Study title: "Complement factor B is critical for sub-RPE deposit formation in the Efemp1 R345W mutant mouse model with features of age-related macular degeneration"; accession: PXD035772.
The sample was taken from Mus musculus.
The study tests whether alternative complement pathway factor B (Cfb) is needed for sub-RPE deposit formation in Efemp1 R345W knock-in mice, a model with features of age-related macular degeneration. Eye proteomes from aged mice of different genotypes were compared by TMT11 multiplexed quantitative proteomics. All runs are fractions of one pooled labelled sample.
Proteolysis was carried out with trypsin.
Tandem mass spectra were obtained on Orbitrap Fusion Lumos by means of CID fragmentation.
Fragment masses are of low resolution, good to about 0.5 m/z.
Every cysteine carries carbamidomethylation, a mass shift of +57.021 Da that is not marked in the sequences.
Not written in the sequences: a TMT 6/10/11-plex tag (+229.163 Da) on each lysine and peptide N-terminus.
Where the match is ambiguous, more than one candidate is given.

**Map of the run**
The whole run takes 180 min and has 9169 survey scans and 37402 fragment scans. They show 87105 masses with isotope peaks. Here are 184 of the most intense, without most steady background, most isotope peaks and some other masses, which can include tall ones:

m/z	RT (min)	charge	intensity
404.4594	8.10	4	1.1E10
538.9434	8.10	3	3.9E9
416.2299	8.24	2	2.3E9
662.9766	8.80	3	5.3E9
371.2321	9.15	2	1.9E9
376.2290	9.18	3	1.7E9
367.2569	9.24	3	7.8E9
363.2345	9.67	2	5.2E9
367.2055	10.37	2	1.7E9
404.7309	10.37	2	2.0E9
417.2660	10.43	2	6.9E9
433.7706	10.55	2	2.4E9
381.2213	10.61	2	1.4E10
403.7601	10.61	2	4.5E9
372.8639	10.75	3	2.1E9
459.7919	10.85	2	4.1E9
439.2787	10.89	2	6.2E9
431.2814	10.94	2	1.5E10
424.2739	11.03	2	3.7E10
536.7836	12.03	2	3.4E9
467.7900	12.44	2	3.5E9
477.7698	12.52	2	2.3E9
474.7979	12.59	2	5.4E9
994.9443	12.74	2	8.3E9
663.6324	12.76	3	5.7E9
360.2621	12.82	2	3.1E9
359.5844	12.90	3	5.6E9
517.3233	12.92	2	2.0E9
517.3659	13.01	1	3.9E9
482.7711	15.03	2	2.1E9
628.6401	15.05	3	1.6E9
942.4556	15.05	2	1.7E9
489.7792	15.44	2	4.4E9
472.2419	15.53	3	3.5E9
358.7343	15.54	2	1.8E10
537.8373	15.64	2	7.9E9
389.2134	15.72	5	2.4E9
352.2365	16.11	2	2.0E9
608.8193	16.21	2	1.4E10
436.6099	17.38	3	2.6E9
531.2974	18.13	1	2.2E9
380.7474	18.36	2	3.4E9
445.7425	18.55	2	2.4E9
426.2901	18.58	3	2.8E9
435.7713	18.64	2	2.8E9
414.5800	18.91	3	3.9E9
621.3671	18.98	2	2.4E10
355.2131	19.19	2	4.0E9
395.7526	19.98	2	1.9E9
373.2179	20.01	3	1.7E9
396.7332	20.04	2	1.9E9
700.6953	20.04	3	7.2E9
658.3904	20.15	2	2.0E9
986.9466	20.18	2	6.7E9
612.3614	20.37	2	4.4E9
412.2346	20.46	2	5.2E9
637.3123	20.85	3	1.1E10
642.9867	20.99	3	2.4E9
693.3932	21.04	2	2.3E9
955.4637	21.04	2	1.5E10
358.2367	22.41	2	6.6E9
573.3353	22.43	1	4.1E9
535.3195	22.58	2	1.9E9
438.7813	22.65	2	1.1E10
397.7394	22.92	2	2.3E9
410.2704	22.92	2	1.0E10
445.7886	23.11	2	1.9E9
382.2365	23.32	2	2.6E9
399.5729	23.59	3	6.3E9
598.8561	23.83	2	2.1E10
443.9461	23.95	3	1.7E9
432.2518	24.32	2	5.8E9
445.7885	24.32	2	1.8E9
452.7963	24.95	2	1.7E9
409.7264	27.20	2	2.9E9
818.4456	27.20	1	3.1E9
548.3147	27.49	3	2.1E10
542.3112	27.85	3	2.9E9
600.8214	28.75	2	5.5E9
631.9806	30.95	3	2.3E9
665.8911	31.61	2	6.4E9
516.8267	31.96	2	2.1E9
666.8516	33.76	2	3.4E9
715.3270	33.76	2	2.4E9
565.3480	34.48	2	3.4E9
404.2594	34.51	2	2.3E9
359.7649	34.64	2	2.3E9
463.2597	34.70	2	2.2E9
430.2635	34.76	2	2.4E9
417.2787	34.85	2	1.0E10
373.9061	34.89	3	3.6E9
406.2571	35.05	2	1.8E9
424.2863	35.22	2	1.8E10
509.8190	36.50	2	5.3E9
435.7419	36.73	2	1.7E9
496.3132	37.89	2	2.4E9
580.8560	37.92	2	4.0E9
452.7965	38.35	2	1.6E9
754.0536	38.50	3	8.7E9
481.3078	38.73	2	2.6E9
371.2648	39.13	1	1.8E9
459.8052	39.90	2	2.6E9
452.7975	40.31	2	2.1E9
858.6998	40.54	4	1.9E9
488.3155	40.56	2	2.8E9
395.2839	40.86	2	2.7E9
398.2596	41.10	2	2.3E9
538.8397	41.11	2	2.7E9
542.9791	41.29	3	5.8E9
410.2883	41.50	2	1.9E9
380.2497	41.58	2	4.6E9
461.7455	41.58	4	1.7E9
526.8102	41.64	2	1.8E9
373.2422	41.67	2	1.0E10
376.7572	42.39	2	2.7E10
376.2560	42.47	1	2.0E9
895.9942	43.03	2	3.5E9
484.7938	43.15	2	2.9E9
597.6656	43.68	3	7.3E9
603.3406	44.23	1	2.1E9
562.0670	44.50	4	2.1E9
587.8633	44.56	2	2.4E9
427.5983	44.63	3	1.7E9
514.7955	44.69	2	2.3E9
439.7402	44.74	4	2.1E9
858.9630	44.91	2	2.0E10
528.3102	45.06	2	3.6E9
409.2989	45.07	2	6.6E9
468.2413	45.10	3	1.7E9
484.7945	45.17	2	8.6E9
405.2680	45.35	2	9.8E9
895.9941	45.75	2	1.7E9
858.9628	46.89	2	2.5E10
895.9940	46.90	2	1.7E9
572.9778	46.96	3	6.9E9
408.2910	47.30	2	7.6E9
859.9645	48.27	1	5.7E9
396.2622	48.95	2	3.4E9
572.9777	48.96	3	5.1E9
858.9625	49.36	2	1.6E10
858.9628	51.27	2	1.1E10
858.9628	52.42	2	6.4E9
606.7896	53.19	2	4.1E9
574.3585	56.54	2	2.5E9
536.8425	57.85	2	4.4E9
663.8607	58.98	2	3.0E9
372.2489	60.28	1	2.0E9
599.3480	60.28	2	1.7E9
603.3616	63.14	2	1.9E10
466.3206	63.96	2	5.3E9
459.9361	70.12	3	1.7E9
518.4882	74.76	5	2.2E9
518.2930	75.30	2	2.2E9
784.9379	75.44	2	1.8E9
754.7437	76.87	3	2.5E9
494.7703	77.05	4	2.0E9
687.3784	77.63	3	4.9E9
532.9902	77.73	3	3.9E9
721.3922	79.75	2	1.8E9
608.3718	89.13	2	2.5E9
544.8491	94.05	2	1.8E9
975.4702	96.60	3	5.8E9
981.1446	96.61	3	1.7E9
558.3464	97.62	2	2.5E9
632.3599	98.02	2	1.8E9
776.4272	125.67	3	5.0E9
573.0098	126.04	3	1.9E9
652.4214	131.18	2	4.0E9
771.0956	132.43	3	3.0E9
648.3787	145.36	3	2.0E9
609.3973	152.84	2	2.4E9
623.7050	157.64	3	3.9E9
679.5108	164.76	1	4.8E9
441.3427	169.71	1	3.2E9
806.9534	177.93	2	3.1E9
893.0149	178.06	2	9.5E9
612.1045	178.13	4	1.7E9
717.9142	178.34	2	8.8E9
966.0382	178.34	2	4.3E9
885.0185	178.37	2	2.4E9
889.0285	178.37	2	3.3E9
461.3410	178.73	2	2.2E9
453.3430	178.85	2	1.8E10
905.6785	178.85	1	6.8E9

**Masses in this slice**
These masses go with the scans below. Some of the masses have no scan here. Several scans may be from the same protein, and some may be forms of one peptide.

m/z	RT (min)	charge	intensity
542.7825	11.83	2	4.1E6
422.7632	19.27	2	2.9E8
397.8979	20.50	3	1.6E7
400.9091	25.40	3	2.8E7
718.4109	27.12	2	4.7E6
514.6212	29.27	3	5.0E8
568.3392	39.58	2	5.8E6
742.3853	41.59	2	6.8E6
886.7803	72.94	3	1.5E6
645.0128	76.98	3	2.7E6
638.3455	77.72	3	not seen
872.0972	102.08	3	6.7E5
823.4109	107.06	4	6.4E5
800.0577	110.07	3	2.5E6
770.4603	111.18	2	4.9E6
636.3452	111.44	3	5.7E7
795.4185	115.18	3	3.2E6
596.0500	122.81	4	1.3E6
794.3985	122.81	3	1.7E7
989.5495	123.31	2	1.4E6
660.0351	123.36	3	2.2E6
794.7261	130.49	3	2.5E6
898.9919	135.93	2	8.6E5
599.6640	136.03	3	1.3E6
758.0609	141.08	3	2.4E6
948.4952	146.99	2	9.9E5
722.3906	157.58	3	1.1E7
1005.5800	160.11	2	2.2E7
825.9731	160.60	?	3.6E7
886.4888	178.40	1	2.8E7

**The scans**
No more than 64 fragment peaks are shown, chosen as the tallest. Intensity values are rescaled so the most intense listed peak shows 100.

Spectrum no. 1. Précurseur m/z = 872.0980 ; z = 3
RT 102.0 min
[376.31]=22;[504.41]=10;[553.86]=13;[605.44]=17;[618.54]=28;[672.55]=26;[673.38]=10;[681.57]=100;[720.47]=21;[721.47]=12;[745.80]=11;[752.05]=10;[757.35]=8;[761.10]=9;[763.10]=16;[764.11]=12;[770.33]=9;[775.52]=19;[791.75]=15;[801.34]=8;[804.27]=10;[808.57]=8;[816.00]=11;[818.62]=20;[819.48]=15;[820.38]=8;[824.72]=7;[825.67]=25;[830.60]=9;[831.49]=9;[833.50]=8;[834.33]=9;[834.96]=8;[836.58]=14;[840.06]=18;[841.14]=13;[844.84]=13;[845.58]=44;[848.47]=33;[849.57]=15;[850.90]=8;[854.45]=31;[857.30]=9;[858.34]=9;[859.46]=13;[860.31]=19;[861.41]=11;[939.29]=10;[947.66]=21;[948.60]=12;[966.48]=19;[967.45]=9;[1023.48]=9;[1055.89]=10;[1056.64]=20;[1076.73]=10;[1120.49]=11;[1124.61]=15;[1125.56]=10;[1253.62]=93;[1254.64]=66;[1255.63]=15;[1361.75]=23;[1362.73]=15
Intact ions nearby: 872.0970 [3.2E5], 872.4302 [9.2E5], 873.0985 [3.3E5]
Peak identities: 376.31 y1 +K, 504.41 y2 +Q, 605.44 y3 +T, 720.47 y4 +D, 848.47 y5 +Q, 947.66 y6 +V, 1076.73 y7 +E, 1361.75 y10 +PST, 681.57 y10^2, 745.80 y11^2 +E, 824.72 y13^2 +GT, 966.48 b6, 1023.48 b7 +G, 1124.61 b8 +T, 1253.62 b9 +E, 834.33 b13^2, 831.49 y5-NH3, 801.34 b5-H2O, 618.54 b9-H2O^2, 761.10 b12-H2O^2, 721.47 y4+i, 849.57 y5+i, 948.60 y6+i, 967.45 b6+i, 1125.56 b8+i, 1254.64 b9+i, 1362.73 y10+i
Suggested sequence: ETETEFGTEPSTEVQDTQK, 99%

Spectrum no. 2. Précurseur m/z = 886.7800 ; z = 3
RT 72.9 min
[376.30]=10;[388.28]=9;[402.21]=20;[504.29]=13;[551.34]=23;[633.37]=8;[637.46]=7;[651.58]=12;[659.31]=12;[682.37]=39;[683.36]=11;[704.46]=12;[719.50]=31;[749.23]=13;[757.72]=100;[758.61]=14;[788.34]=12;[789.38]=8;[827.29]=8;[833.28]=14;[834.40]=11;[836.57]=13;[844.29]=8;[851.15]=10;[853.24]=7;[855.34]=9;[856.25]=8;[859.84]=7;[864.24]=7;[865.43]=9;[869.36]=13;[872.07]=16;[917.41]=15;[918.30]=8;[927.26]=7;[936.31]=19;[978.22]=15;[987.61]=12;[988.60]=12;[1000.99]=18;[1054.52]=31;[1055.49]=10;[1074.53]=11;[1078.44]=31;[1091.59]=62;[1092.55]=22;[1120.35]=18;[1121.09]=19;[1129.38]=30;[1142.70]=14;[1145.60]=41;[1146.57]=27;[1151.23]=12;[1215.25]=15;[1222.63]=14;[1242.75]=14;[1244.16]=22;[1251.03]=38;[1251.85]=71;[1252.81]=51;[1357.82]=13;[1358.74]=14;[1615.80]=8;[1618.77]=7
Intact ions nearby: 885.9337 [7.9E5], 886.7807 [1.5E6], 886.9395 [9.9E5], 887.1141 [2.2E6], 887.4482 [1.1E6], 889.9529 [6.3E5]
Peak identities: 376.30 y1 +K, 504.29 y2 +Q, 633.37 y3 +E, 704.46 y4 +A, 833.28 y5 +E, 987.61 y7 +PG, 1074.53 y8 +S, 1357.82 y11 +PVS, 757.72 y12^2 +R, 936.31 y15^2 +ELD, 1000.99 y16^2 +E, 1129.38 y18^2 +QE, 402.21 b2 +GD, 659.31 b4 +QE, 788.34 b5 +E, 917.41 b6 +E, 1145.60 b8 +LD, 651.58 b9^2 +R, 836.57 b13^2, 978.22 b16^2 +PGE, 1078.44 b18^2 +AE, 927.26 y15-H2O^2, 749.23 b11^2 or y12-NH3^2, 918.30 b6+i, 1146.57 b8+i
Suggested sequence: GDQEEELDRPVSSPGEAEQK, 99%

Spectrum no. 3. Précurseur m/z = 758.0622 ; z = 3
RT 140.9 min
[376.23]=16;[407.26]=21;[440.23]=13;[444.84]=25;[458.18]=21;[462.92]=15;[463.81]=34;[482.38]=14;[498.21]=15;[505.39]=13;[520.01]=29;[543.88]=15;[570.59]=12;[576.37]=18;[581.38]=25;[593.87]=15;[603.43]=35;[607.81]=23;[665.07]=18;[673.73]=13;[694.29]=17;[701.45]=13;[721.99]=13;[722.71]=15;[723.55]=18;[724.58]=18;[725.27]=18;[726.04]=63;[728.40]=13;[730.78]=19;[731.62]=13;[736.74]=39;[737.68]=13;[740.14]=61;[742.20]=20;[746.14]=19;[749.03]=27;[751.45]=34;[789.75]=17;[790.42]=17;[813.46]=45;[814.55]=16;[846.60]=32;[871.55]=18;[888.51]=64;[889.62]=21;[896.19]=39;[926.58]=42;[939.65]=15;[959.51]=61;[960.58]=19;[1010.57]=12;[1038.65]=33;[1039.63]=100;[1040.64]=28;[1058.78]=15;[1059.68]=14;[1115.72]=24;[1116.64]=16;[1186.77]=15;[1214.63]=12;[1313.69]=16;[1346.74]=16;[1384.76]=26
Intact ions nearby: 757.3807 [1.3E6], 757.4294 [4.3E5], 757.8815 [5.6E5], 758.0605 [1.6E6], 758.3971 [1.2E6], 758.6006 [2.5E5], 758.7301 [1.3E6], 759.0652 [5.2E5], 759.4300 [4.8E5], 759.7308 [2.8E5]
Peak identities: 482.38 y4, 581.38 y5 +V, 694.29 y6 +I, 751.45 y7 +G, 376.23 y7^2, 888.51 y8 +H, 444.84 y8^2, 959.51 y9 +A, 1115.72 y11 +GV, 1186.77 y12 +A, 593.87 y12^2, 1346.74 y13 +C, 603.43 b5, 813.46 b7 +PL, 926.58 b8 +L, 463.81 b8^2, 1214.63 b11 +CAG, 607.81 b11^2, 1313.69 b12 +V, 1384.76 b13 +A, 846.60 b16^2 +HGI, 896.19 b17^2 +V, 939.65 b18^2 +S, 665.07 y13-H2O^2, 814.55 b7+i, 889.62 y8+i, 960.58 y9+i, 1116.64 y11+i
Suggested sequence: GDSGGPLLCAGVAHGIVSYGR, 99%

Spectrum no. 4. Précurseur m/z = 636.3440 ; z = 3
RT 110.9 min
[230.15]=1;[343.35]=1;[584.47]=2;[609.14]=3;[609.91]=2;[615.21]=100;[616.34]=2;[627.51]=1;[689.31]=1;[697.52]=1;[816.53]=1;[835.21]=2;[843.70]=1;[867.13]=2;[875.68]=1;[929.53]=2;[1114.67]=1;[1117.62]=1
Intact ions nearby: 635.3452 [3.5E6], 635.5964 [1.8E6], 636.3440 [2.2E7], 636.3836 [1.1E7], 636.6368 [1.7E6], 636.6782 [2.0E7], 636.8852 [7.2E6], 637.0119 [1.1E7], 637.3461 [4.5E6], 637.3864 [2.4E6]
Peak identities: 816.53 y7, 867.13 b14^2
Suggested sequence: SNEEIAM[Oxidation]ATVTALRR, 85% or another sequence or form, 15%

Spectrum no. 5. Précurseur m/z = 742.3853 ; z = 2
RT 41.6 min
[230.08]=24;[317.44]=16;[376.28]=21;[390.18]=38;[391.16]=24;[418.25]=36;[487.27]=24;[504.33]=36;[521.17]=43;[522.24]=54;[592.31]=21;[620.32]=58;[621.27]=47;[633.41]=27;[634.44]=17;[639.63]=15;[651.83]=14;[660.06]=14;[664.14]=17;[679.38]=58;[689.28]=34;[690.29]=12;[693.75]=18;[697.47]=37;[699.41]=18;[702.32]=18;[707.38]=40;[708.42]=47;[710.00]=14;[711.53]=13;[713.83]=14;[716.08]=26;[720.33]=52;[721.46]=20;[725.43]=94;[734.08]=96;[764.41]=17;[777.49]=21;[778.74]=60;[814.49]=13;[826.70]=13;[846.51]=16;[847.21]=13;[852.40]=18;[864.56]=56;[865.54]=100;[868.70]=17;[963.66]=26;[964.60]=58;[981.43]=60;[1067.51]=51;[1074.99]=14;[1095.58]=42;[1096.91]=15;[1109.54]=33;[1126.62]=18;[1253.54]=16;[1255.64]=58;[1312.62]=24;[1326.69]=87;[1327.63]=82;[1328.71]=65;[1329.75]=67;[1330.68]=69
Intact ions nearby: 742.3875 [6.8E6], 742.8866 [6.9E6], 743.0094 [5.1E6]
Peak identities: 376.28 y1 +K, 504.33 y2 +Q, 633.41 y3 +E, 720.33 y4 +S, 777.49 y5 +G, 864.56 y6 +S, 963.66 y7 +V, 390.18 b1 +C, 521.17 b2 +M, 620.32 b3 +V, 707.38 b4 +S, 764.41 b5 +G, 487.27 y2-NH3, 702.32 y4-H2O, 846.51 y6-H2O, 689.28 b4-H2O, 592.31 a3, 690.29 b4-H2O+i, 721.46 y4+i
Suggested sequence: CMVSGSEQK, 99%

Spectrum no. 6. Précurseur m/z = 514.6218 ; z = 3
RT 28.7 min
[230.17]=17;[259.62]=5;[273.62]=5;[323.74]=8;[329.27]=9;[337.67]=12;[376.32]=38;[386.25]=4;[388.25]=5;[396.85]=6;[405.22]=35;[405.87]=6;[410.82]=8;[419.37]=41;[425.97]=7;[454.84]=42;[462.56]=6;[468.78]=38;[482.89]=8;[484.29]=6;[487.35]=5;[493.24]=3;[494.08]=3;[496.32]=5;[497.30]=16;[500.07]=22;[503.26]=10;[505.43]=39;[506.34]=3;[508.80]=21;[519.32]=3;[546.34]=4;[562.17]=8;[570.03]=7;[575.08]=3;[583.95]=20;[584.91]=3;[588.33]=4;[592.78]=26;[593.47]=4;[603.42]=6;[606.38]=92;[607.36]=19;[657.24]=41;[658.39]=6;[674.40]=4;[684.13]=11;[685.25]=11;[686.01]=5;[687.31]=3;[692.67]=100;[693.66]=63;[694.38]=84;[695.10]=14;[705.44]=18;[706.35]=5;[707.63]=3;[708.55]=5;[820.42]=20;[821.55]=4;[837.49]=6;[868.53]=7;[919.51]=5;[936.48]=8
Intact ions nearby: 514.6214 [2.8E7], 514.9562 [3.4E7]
Peak identities: 376.32 y1 +K, 505.43 y2 +E, 606.38 y3 +T, 705.44 y4 +V, 868.53 y5 +Y, 386.25 b1 +R, 546.34 b2 +C, 674.40 b3 +Q, 337.67 b3^2, 837.49 b4 +Y, 419.37 b4^2, 936.48 b5 +V, 468.78 b5^2, 519.32 b6^2 +T, 583.95 b7^2 +E, 487.35 y2-H2O, 588.33 y3-H2O, 820.42 b4-NH3, 508.80 precursor-H2O^3, 506.34 y2+i, 607.36 y3+i, 706.35 y4+i, 821.55 b4-NH3+i
Suggested sequence: RCQYVTEK, 99%

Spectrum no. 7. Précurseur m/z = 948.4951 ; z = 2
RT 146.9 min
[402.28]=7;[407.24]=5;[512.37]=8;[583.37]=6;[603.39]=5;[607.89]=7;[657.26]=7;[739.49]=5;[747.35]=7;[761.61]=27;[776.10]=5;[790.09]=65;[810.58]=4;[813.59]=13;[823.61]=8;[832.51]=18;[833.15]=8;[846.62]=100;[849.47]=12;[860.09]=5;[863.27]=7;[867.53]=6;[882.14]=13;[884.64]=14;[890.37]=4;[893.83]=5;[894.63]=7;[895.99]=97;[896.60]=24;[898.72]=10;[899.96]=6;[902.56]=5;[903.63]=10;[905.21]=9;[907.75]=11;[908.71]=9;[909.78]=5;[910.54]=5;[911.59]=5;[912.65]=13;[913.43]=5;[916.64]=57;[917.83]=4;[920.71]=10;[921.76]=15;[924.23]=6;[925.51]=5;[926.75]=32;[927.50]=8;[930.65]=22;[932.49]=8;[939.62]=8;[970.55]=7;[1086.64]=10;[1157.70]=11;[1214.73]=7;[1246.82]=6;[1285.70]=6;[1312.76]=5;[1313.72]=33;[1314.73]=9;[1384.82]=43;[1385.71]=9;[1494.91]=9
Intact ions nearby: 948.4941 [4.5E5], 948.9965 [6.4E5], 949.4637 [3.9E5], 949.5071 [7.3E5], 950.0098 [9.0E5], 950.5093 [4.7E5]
Against scan 3, the neutral mass is about 376.19 Da lighter. Shared peaks include scan 3's b5, b7, b8, b11, b12, b13, b16^2 and b17^2. Moved by the same mass: scan 3's y8 to 512.37 (y5 here), y9 to 583.37 (y6 here), y11 to 739.49 (y8 here), y12 to 810.58 (y9 here), y13 to 970.55 (y10 here).
Peak identities: 512.37 y5, 583.37 y6 +A, 739.49 y8 +GV, 810.58 y9 +A, 970.55 y10 +C, 1494.91 y16, 402.28 b2 +GD, 603.39 b5 +SGG, 813.59 b7 +PL, 926.75 b8 +L, 1086.64 b9 +C, 1157.70 b10 +A, 1214.73 b11 +G, 1313.72 b12 +V, 1384.82 b13 +A, 761.61 b14^2 +H, 790.09 b15^2 +G, 846.62 b16^2 +I, 895.99 b17^2 +V, 898.72 a8, 1285.70 a12, 939.62 precursor-H2O^2, 1314.73 b12+i, 1385.71 b13+i
Suggested sequence: GDSGGPLLCAGVAHGIVS, 99%

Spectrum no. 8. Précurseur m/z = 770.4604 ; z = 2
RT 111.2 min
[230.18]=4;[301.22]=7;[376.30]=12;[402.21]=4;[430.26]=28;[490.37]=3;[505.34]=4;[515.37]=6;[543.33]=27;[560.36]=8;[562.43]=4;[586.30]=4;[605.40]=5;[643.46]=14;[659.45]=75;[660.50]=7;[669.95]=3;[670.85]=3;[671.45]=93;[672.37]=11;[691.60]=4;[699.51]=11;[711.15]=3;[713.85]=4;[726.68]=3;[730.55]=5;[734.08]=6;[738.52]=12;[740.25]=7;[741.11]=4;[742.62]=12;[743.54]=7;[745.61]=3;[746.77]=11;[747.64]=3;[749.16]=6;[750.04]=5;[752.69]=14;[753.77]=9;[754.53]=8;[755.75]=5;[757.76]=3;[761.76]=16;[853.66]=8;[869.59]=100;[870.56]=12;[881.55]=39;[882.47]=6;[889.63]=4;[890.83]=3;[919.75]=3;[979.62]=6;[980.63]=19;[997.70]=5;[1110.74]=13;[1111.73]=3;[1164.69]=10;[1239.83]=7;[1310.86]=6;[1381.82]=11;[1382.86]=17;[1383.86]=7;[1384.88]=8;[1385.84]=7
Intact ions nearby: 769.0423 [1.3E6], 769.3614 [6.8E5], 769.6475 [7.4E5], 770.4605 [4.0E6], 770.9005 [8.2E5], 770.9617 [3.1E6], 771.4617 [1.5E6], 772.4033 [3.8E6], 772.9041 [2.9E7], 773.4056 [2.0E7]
Peak identities: 376.30 y1 +K, 505.34 y2 +E, 562.43 y3 +G, 659.45 y4 +P, 869.59 y6 +PL, 997.70 y7 +Q, 1110.74 y8 +L, 1239.83 y9 +E, 301.22 b1 +A, 430.26 b2 +E, 543.33 b3 +L, 671.45 b4 +Q, 881.55 b6 +PL, 1164.69 b9 +PGE, 979.62 y7-H2O, 980.63 y7-NH3, 402.21 a2, 515.37 a3, 643.46 a4, 853.66 a6, 761.76 precursor-H2O^2, 660.50 y4+i, 672.37 b4+i, 870.56 y6+i, 882.47 b6+i, 1111.73 y8+i
Suggested sequence: AELQPLPGEK, 99%

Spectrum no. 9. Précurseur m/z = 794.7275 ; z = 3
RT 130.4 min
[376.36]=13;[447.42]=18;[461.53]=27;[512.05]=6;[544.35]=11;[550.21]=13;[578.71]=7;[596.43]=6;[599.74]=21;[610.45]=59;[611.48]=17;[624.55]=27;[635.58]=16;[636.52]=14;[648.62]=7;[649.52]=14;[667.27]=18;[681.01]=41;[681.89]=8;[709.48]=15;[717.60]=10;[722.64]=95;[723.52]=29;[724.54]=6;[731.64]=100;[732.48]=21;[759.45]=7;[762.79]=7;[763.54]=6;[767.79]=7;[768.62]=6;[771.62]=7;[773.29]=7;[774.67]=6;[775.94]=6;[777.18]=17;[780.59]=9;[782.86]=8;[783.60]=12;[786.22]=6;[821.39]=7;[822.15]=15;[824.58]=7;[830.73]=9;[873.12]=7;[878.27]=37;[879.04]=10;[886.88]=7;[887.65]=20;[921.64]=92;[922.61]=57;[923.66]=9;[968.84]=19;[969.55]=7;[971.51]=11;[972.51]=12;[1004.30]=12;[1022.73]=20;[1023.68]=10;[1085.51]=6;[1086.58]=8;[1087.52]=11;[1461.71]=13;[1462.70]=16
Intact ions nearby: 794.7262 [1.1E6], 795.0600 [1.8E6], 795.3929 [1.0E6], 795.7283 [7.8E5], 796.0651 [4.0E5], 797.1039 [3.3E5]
Peak identities: 376.36 y1 +K, 447.42 y2 +A, 610.45 y3 +Y, 723.52 y4 +I, 824.58 y5 +T, 921.64 y6 +P, 461.53 y6^2, 1022.73 y7 +T, 512.05 y7^2, 648.62 y9^2 +CL, 596.43 b3 +HNN[Deamidated], 1087.52 b7, 544.35 b7^2, 624.55 b8^2 +C, 681.01 b9^2 +L, 1461.71 b10 +T, 731.64 b10^2, 830.73 b12^2 +PT, 886.88 b13^2 +I, 968.84 b14^2 +Y, 1004.30 b15^2 +A, 722.64 b10-H2O^2, 821.39 b12-H2O^2, 878.27 b13-H2O^2, 611.48 y3+i, 724.54 y4+i, 922.61 y6+i, 1023.68 y7+i
Suggested sequence: HNN[Deamidated]CMAECLTPTIYAK, 50% or HN[Deamidated]NCMAECLTPTIYAK, 45%

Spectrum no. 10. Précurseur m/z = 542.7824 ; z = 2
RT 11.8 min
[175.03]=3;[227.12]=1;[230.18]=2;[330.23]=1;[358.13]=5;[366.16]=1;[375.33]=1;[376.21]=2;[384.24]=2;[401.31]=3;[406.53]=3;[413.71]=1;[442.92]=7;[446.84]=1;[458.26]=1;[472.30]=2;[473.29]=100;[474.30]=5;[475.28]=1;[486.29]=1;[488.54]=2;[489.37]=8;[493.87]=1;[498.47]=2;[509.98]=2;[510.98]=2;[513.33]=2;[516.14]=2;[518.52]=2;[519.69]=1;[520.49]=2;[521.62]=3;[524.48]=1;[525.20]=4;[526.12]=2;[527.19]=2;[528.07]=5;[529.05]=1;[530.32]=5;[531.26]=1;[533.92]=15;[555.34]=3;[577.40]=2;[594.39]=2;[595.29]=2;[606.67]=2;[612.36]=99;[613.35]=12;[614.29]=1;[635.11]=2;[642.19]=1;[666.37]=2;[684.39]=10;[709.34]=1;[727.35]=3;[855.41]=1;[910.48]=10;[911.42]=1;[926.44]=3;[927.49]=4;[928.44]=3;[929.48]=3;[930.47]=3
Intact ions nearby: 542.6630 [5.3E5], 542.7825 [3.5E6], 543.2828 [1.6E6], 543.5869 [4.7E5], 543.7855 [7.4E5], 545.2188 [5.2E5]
Peak identities: 175.03 y1 +R, 401.31 y3 +PE, 555.34 y5 +PG, 612.36 y6 +G, 727.35 y7 +D, 358.13 b1 +Q, 473.29 b2 +D, 530.32 b3 +G, 684.39 b5 +PG, 910.48 b7 +PE, 594.39 y6-H2O, 595.29 y6-NH3, 513.33 b3-NH3, 533.92 precursor-H2O^2, 474.30 b2+i, 531.26 b3+i, 613.35 y6+i, 911.42 b7+i
Suggested sequence: QDGPGPER, 99%

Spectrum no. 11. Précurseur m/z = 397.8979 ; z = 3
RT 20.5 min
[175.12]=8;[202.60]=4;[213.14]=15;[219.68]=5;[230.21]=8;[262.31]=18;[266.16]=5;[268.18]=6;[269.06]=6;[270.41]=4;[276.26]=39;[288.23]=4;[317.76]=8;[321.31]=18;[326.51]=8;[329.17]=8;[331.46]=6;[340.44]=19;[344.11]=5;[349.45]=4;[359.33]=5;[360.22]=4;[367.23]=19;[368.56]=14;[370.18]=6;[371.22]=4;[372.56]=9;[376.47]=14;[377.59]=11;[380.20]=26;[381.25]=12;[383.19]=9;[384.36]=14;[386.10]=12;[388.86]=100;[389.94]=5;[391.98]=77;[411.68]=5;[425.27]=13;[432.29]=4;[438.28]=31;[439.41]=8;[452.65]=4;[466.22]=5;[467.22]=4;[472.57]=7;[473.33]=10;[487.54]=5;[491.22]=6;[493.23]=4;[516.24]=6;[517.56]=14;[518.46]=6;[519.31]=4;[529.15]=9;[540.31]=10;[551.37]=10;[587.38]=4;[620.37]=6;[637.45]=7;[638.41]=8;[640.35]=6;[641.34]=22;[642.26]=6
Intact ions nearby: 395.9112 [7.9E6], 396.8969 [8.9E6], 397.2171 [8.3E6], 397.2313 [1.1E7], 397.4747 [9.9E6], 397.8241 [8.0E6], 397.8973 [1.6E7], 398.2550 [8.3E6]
Peak identities: 175.12 y1 +R, 288.23 y2 +L, 425.27 y3 +H, 213.14 y3^2, 540.31 y4 +D, 641.34 y5 +T, 321.31 y5^2, 367.23 b1 +H, 438.28 b2 +A, 551.37 b3 +L, 384.36 b5^2 +TD, 276.26 b3^2 or y7^3, 391.98 precursor-H2O^3, 439.41 b2+i, 642.26 y5+i
Suggested sequence: HALTDHLR, 99%

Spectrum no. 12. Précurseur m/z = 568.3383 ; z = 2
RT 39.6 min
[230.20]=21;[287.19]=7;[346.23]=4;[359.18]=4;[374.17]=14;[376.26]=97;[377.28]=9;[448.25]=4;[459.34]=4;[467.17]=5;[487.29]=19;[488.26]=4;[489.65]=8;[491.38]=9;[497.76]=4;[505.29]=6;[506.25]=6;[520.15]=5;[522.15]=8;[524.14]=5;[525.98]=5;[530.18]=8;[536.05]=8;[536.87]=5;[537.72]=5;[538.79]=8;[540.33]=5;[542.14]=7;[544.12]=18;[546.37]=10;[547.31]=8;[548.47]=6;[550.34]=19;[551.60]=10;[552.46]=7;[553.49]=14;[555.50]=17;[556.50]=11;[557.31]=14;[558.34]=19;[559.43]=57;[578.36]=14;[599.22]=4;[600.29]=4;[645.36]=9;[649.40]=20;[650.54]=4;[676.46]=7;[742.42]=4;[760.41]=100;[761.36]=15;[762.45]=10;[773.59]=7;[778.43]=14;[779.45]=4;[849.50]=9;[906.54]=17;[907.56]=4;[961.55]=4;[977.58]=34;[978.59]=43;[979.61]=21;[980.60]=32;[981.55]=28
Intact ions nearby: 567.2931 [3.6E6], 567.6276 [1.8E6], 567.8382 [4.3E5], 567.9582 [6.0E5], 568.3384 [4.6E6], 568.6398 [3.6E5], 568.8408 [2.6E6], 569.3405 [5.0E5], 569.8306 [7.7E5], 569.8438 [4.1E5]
Peak identities: 376.26 y1 +K, 491.38 y2 +D, 578.36 y3 +S, 649.40 y4 +A, 762.45 y5 +L, 849.50 y6 +S, 287.19 b1 +G, 374.17 b2 +S, 487.29 b3 +L, 558.34 b4 +A, 645.36 b5 +S, 760.41 b6 +D, 359.18 y1-NH3, 540.33 b4-H2O, 742.42 b6-H2O, 346.23 a2, 459.34 a3, 559.43 precursor-H2O^2, 377.28 y1+i, 488.26 b3+i, 650.54 y4+i, 761.36 b6+i
Suggested sequence: GSLASDK, 99%

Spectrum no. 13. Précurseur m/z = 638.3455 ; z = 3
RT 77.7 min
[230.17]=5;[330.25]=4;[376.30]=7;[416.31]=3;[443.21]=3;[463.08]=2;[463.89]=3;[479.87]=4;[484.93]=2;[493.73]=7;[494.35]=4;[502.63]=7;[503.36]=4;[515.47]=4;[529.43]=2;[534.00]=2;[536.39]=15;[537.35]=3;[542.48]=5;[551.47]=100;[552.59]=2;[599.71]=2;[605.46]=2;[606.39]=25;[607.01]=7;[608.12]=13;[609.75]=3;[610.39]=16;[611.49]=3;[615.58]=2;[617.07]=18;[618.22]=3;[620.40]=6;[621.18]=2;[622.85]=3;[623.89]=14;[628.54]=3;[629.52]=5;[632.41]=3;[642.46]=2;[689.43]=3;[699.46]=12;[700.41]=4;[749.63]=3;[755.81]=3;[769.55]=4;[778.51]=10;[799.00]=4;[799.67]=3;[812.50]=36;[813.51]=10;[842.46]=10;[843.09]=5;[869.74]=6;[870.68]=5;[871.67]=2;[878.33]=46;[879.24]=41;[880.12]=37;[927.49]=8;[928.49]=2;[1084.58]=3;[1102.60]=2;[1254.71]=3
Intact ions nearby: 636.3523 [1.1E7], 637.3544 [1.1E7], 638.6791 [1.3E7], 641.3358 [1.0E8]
Peak identities: 376.30 y1 +K, 536.39 y2 +C, 699.46 y3 +Y, 812.50 y4 +L, 927.49 y5 +D, 1254.71 y8 +PTE, 749.63 y10^2 +SR, 799.00 y11^2 +V, 416.31 b2 +SV, 503.36 b3 +S, 330.25 b4^2 +R, 551.47 b8^2, 608.12 b9^2 +L, 689.43 b10^2 +Y, 769.55 b11^2 +C, 642.46 b4-NH3, 1084.58 b8-NH3, 537.35 y2+i, 700.41 y3+i, 813.51 y4+i, 928.49 y5+i
Suggested sequence: SVSRPTEDLYCK, 99%

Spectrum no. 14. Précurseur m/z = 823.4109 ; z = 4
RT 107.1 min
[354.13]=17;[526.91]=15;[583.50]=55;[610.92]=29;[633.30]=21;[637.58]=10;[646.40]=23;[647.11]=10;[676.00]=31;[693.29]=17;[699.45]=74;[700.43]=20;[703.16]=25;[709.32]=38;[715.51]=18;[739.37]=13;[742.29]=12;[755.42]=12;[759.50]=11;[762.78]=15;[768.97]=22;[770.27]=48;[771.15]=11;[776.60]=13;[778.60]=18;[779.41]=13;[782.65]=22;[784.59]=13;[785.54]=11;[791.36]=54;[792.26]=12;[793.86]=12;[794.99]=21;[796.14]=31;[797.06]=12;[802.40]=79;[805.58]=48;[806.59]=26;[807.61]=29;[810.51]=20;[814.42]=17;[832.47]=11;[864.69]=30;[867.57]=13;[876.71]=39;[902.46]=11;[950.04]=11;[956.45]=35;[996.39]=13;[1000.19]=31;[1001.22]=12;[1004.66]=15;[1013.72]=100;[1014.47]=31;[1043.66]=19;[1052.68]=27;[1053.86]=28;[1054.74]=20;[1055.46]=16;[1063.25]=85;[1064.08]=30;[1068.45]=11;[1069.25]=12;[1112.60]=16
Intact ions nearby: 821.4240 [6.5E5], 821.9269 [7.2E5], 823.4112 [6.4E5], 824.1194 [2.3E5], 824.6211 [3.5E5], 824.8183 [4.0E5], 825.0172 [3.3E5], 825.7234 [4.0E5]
Peak identities: 876.71 y14^2, 956.45 y15^2 +C, 1013.72 y16^2 +N, 676.00 y16^3, 1063.25 y17^2 +V, 709.32 y17^3, 864.69 y22^3, 699.45 b4, 867.57 b6 +PA, 1052.68 b8 +GQ, 1000.19 b16^2, 700.43 b4+i
Suggested sequence: EQVLPAGQIVNCDCNAAGTQGNACRK at M+1, 85% or another sequence or form, 15%

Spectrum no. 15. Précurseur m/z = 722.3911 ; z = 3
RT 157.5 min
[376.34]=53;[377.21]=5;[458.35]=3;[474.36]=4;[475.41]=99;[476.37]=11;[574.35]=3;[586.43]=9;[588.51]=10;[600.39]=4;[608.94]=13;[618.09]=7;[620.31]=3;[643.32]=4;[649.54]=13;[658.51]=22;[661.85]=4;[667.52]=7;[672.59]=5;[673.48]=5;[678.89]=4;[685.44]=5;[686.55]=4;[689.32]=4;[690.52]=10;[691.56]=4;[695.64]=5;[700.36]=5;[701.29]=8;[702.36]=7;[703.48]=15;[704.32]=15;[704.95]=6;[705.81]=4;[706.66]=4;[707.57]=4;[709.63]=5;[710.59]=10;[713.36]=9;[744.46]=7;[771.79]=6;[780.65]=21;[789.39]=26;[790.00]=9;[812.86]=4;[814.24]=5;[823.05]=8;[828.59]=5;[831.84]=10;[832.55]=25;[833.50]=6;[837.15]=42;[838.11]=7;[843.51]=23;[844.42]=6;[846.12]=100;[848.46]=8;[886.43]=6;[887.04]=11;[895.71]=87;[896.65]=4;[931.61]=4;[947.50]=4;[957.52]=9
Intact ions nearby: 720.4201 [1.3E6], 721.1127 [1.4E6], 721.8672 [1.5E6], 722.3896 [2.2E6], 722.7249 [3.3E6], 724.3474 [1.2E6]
Peak identities: 376.34 y1 +K, 475.41 y2 +V, 588.51 y3 +I, 703.48 y4 +D, 832.55 y5 +E, 931.61 y6 +V, 586.43 b3 +NNQ, 643.32 b4 +G, 744.46 b5 +T, 843.51 b6 +V, 957.52 b7 +N, 574.35 b8^2 +W[Trp->Kynurenin], 789.39 b12^2, 846.12 b13^2 +I, 895.71 b14^2 +V, 608.94 b9-H2O^2, 658.51 b10-H2O^2, 780.65 b12-H2O^2, 837.15 b13-H2O^2, 377.21 y1+i, 476.37 y2+i, 833.50 y5+i, 844.42 b6+i
Suggested sequence: NNQGTVNW[Trp->Kynurenin]SVEDIVK, 90%

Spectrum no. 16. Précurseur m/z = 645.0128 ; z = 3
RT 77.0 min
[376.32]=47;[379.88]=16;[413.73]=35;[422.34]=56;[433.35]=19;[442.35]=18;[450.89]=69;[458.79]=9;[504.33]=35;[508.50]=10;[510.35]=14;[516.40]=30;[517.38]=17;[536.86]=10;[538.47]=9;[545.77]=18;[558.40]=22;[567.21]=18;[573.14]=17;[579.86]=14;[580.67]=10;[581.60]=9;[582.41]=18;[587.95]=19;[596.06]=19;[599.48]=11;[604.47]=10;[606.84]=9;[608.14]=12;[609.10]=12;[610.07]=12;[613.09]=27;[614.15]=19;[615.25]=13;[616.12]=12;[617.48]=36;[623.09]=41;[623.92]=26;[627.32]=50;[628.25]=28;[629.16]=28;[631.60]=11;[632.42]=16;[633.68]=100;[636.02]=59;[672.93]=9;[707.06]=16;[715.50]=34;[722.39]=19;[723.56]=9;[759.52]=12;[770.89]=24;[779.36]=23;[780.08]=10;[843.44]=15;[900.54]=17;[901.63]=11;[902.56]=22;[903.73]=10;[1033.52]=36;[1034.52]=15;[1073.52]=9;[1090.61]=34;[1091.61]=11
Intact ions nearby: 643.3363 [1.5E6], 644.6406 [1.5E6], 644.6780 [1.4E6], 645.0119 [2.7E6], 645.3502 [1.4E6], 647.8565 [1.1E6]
Peak identities: 376.32 y1 +K, 504.33 y2 +Q, 632.42 y3 +Q, 843.44 y5 +PN, 422.34 y5^2, 900.54 y6 +G, 450.89 y6^2, 516.40 y7^2 +M, 558.40 b3 +NTL, 902.56 b6 +TEN, 1033.52 b7 +M, 1090.61 b8 +G, 545.77 b8^2, 715.50 b11^2 +PNQ, 779.36 b12^2 +Q, 901.63 y6+i, 903.73 b6+i, 1034.52 b7+i, 1091.61 b8+i
Suggested sequence: NTLTENMGPNQQK, 99%

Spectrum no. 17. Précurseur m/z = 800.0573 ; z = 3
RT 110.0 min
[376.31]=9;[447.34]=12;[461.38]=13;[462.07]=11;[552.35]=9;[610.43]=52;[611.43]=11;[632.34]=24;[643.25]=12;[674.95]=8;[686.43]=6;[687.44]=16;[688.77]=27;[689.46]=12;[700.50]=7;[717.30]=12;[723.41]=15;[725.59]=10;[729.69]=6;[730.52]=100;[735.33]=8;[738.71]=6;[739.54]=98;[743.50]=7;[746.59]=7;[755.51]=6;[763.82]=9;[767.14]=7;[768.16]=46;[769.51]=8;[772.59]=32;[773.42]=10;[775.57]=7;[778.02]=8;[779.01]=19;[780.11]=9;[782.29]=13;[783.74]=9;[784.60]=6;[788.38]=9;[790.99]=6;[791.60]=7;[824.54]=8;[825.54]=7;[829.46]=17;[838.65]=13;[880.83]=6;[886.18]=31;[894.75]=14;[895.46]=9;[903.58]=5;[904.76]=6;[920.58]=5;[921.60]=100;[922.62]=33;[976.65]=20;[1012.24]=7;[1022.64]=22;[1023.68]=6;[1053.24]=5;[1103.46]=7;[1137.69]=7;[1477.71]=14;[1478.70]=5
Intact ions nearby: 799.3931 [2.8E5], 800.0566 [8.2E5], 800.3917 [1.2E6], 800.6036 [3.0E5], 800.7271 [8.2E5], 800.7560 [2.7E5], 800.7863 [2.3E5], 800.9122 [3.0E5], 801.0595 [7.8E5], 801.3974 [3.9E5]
Peak identities: 376.31 y1 +K, 447.34 y2 +A, 610.43 y3 +Y, 723.41 y4 +I, 824.54 y5 +T, 921.60 y6 +P, 461.38 y6^2, 1022.64 y7 +T, 1103.46 b7, 552.35 b7^2, 632.34 b8^2 +C, 688.77 b9^2 +L, 1477.71 b10 +T, 739.54 b10^2, 838.65 b12^2 +PT, 894.75 b13^2 +I, 976.65 b14^2 +Y, 1012.24 b15^2 +A, 730.52 b10-H2O^2, 779.01 b11-H2O^2, 829.46 b12-H2O^2, 886.18 b13-H2O^2, 611.43 y3+i, 922.62 y6+i, 1023.68 y7+i, 1478.70 b10+i
Suggested sequence: HN[Deamidated]NCM[Oxidation]AECLTPTIYAK, 45% or HNN[Deamidated]CM[Oxidation]AECLTPTIYAK, 45%

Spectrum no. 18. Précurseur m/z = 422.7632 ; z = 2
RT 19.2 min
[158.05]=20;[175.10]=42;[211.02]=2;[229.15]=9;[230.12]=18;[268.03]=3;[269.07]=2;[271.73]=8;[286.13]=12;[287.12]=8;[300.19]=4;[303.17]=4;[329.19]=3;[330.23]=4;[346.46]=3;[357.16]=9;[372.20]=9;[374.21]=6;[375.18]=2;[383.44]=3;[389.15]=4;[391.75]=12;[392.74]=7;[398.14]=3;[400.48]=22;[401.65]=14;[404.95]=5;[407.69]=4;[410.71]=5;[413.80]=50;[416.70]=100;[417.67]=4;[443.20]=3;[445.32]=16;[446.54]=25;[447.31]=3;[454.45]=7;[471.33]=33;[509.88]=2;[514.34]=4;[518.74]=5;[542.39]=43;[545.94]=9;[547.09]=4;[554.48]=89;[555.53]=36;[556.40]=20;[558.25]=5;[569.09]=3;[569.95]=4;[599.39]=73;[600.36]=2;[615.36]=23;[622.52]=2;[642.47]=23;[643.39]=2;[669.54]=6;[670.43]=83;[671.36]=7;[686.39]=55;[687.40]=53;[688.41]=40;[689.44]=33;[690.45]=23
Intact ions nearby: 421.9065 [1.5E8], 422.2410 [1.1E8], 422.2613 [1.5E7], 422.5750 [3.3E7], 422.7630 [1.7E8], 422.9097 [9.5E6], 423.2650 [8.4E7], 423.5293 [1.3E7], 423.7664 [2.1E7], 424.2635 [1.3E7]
Peak identities: 175.10 y1 +R, 303.17 y3 +GA, 374.21 y4 +A, 445.32 y5 +A, 471.33 b3 +GLA, 542.39 b4 +A, 599.39 b5 +G, 670.43 b6 +A, 158.05 y1-NH3, 229.15 y2-NH3, 286.13 y3-NH3, 357.16 y4-NH3, 372.20 a2, 514.34 a4, 642.47 a6, 413.80 precursor-H2O^2, 600.36 b5+i, 671.36 b6+i
Suggested sequence: GLAAGAR, 95%

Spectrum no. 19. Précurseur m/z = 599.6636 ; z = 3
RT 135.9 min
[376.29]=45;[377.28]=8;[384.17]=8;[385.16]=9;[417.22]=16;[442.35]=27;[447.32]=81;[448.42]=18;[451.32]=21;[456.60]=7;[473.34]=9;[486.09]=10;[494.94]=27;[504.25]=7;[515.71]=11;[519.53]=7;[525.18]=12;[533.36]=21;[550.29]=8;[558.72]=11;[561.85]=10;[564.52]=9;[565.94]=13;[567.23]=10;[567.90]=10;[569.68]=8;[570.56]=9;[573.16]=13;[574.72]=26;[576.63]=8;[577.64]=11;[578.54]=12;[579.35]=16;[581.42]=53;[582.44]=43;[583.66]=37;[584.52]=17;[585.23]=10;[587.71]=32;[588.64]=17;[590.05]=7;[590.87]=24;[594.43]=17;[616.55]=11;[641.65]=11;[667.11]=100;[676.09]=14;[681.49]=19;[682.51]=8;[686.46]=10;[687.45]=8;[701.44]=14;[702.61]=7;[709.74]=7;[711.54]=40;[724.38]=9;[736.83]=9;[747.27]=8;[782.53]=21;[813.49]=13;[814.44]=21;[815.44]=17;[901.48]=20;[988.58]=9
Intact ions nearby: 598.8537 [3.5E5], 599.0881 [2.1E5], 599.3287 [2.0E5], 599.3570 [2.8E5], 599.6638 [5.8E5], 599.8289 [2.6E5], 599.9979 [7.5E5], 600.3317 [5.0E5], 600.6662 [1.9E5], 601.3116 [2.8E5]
Peak identities: 376.29 y1 +K, 447.32 y2 +A, 594.43 y3 +F, 681.49 y4 +S, 701.44 b4, 901.48 b6 +SL, 451.32 b6^2, 988.58 b7 +S, 494.94 b7^2, 558.72 b8^2 +Q, 676.09 b10^2 +SF, 711.54 b11^2 +A, 667.11 b10-H2O^2, 377.28 y1+i, 448.42 y2+i, 682.51 y4+i, 702.61 b4+i
Suggested sequence: EDVQSLSQSFAK, 99%

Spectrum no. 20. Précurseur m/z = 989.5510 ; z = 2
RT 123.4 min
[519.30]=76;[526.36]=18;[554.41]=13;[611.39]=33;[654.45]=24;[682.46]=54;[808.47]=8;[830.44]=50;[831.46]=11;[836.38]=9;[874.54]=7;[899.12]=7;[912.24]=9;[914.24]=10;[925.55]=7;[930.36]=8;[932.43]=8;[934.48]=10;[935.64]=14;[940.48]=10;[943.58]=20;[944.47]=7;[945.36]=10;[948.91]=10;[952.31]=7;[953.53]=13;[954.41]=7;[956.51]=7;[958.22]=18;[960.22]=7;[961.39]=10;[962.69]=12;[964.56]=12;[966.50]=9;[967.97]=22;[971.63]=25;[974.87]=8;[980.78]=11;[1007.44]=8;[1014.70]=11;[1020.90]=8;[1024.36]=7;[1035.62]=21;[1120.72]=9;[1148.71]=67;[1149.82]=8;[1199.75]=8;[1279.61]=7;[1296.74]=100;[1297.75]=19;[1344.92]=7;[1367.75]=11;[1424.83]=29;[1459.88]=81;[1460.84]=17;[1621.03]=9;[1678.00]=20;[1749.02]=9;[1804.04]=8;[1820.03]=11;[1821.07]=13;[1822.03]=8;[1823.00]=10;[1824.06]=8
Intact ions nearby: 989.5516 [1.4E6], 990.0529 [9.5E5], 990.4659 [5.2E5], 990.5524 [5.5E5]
Peak identities: 519.30 y5, 830.44 y8 +PVD, 943.58 y9 +L, 1014.70 y10 +A, 1199.75 y12 +GQ, 1296.74 y13 +P, 1367.75 y14 +A, 1424.83 y15 +G, 1621.03 y17 +PV, 1678.00 y18 +G, 554.41 b4, 611.39 b5 +G, 682.46 b6 +A, 836.38 b8 +PG, 964.56 b9 +Q, 1035.62 b10 +A, 1148.71 b11 +L, 1344.92 b13 +PV, 1459.88 b14 +D, 1804.04 b18, 925.55 y9-H2O, 1279.61 y13-NH3, 526.36 a4, 654.45 a6, 808.47 a8, 1120.72 a11, 980.78 precursor-H2O^2, 831.46 y8+i, 944.47 y9+i, 1149.82 b11+i, 1297.75 y13+i, 1460.84 b14+i
Suggested sequence: AGPVGAPGQALPVDSGSIR, 99%

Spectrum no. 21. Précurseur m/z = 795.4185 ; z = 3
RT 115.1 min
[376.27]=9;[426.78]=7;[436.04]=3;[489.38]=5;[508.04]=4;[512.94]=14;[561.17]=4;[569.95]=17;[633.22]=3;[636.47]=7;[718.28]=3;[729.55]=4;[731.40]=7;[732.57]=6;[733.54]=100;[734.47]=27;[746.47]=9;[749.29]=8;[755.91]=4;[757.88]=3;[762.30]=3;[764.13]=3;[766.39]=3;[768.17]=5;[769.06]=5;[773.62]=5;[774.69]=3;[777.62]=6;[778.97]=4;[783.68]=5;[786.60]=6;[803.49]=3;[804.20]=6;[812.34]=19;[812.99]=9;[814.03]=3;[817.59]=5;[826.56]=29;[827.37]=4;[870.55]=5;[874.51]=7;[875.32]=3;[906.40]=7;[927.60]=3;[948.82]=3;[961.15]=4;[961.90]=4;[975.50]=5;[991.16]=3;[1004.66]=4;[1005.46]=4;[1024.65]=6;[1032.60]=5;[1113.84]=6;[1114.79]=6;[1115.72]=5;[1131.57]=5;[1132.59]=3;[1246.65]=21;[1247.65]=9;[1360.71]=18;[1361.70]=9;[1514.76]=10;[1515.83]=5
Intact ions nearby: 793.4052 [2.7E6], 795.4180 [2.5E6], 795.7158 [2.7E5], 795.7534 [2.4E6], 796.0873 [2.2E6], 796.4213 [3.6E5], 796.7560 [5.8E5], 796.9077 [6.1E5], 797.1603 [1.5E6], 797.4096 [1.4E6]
Peak identities: 376.27 y1 +K, 489.38 y2 +I, 636.47 y3 +F, 733.54 y4 +P, 870.55 y5 +H, 927.60 y6 +G, 1024.65 y7 +P, 512.94 y7^2, 569.95 y8^2 +N, 755.91 y12^2, 746.47 b4, 874.51 b5 +Q, 975.50 b6 +T, 1032.60 b7 +G, 1131.57 b8 +V, 1246.65 b9 +D, 1360.71 b10 +N, 1514.76 b12 +PG, 757.88 b12^2, 826.56 b13^2 +H, 734.47 y4+i, 875.32 b5+i, 1132.59 b8+i, 1247.65 b9+i, 1361.70 b10+i, 1515.83 b12+i
Suggested sequence: DQCIQTGVDNPGHPFIK, 99%

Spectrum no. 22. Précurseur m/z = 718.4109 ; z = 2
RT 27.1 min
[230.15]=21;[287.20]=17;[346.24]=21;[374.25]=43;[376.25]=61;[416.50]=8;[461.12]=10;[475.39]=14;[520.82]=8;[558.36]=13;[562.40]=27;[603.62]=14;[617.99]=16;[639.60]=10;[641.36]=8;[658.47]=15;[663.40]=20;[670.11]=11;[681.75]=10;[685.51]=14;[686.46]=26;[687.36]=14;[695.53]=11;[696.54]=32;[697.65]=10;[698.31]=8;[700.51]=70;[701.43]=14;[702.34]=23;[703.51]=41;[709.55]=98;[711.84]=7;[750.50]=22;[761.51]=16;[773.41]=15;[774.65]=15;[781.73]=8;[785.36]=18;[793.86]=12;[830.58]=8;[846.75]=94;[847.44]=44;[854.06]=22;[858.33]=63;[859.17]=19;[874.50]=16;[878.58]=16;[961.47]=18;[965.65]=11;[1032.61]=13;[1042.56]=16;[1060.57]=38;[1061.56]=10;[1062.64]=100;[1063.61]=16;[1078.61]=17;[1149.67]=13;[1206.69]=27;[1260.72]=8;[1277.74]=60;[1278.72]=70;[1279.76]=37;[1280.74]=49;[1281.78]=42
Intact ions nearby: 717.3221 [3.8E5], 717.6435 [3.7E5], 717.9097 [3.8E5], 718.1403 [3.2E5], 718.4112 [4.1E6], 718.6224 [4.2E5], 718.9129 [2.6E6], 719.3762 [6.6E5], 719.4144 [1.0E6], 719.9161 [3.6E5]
Peak identities: 376.25 y1 +K, 475.39 y2 +V, 562.40 y3 +S, 663.40 y4 +T, 750.50 y5 +S, 878.58 y6 +Q, 965.65 y7 +S, 1062.64 y8 +P, 1149.67 y9 +S, 287.20 b1 +G, 374.25 b2 +S, 558.36 b4 +PS, 686.46 b5 +Q, 773.41 b6 +S, 874.50 b7 +T, 961.47 b8 +S, 1060.57 b9 +V, 1042.56 b9-H2O, 346.24 a2, 1032.61 a9, 709.55 precursor-H2O^2, 687.36 b5+i, 1061.56 b9+i, 1063.61 y8+i
Suggested sequence: GSPSQSTSVK, 99%

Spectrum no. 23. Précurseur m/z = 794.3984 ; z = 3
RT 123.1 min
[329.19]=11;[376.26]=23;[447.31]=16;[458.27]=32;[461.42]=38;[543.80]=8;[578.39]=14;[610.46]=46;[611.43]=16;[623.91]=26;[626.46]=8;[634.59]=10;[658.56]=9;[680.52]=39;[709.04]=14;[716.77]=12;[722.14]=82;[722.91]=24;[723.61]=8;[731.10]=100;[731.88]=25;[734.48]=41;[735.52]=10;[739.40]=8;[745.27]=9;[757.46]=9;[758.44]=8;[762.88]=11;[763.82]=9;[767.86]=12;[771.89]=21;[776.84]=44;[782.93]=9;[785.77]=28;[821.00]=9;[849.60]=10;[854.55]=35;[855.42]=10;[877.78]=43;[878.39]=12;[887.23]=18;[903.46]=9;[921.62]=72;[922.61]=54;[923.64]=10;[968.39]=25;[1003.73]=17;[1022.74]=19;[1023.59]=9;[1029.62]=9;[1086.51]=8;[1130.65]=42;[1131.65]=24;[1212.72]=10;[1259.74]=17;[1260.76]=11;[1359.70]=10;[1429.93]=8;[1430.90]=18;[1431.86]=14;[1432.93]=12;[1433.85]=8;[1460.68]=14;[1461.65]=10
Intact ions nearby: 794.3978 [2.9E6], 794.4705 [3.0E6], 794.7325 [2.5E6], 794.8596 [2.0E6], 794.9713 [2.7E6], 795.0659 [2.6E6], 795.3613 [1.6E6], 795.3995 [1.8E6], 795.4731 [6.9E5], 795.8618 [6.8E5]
Peak identities: 376.26 y1 +K, 447.31 y2 +A, 610.46 y3 +Y, 723.61 y4 +I, 921.62 y6 +PT, 461.42 y6^2, 1022.74 y7 +T, 1086.51 b7, 543.80 b7^2, 623.91 b8^2 +C, 1359.70 b9 +L, 680.52 b9^2, 1460.68 b10 +T, 731.10 b10^2, 968.39 b14^2, 1003.73 b15^2 +A, 578.39 b3-NH3, 722.14 b10-H2O^2, 821.00 b12-H2O^2, 611.43 y3+i, 922.61 y6+i, 1023.59 y7+i, 1461.65 b10+i
Suggested sequence: HNNCMAECLTPTIYAK, 99%

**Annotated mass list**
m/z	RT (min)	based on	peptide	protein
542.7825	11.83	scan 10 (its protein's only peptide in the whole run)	QDGPGPER	Myorg (rests on one peptide)
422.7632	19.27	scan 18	GLAAGAR	Lama5
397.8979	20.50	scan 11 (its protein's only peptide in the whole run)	HALTDHLR	Zfp37 (rests on one peptide)
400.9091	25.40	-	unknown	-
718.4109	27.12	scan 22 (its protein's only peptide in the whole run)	GSPSQSTSVK	Fat4 (rests on one peptide)
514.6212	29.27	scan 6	RCQYVTEK	Aldoa (or a close relative)
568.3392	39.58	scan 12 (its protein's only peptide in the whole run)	GSLASDK	Dock11 (rests on one peptide)
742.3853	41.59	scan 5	CMVSGSEQK	Cmtr1
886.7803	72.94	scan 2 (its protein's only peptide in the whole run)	GDQEEELDRPVSSPGEAEQK	Zzef1 (rests on one peptide)
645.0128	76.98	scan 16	NTLTENMGPNQQK	Ranbp2
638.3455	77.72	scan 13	SVSRPTEDLYCK	Lama5
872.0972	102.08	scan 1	ETETEFGTEPSTEVQDTQK	Cc2d2a
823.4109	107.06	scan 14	EQVLPAGQIVNCDCNAAGTQGNACRK at M+1	Lama5
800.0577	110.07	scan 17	HN[Deamidated]NCM[Oxidation]AECLTPTIYAK (site uncertain)	Ckmt2
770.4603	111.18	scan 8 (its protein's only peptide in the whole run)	AELQPLPGEK	Mgarp (rests on one peptide)
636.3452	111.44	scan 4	SNEEIAM[Oxidation]ATVTALRR	Aldoa
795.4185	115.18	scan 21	DQCIQTGVDNPGHPFIK	Ckmt2 (or a close relative)
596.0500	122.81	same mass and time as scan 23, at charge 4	HNNCMAECLTPTIYAK	Ckmt2
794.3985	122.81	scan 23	HNNCMAECLTPTIYAK	Ckmt2
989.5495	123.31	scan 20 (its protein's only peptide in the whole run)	AGPVGAPGQALPVDSGSIR	Parp10 (rests on one peptide)
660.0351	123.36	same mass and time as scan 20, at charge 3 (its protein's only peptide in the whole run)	AGPVGAPGQALPVDSGSIR	Parp10 (rests on one peptide)
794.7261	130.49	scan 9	HNN[Deamidated]CMAECLTPTIYAK (site uncertain)	Ckmt2
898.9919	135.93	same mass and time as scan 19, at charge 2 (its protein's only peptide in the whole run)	EDVQSLSQSFAK	Abca5 (rests on one peptide)
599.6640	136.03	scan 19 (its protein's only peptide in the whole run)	EDVQSLSQSFAK	Abca5 (rests on one peptide)
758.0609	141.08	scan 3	GDSGGPLLCAGVAHGIVSYGR	Mcpt4
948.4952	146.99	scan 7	GDSGGPLLCAGVAHGIVS	Mcpt4 (or a close relative)
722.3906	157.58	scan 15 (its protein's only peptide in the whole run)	NNQGTVNW[Trp->Kynurenin]SVEDIVK	Kpna2 (rests on one peptide)
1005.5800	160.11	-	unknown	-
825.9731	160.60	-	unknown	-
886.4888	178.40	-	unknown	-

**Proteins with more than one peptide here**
- Scans 3 and 7: 2 peptides of Mast cell protease 4 (Mcpt4, P21812). These scans cover residues 200-220 of its 246 residues. 1 of the peptides could also come from a close relative.
- Scans 4 and 6: 2 peptides of Fructose-bisphosphate aldolase A (Aldoa, P05064). These scans cover residues 201-208 and 245-259 of its 364 residues. 1 of the peptides could also come from a close relative.
- Scans 9, 17, 21 and 23: 2 peptides of Creatine kinase S-type, mitochondrial (Ckmt2, Q6P8J7). These scans cover residues 60-75 and 88-104 of its 419 residues. 1 of the peptides could also come from a close relative.
- Scans 13, 14 and 18: 3 peptides of Laminin subunit alpha-5 (Lama5, Q61001). These scans cover residues 77-88, 489-514 and 2559-2565 of its 3718 residues.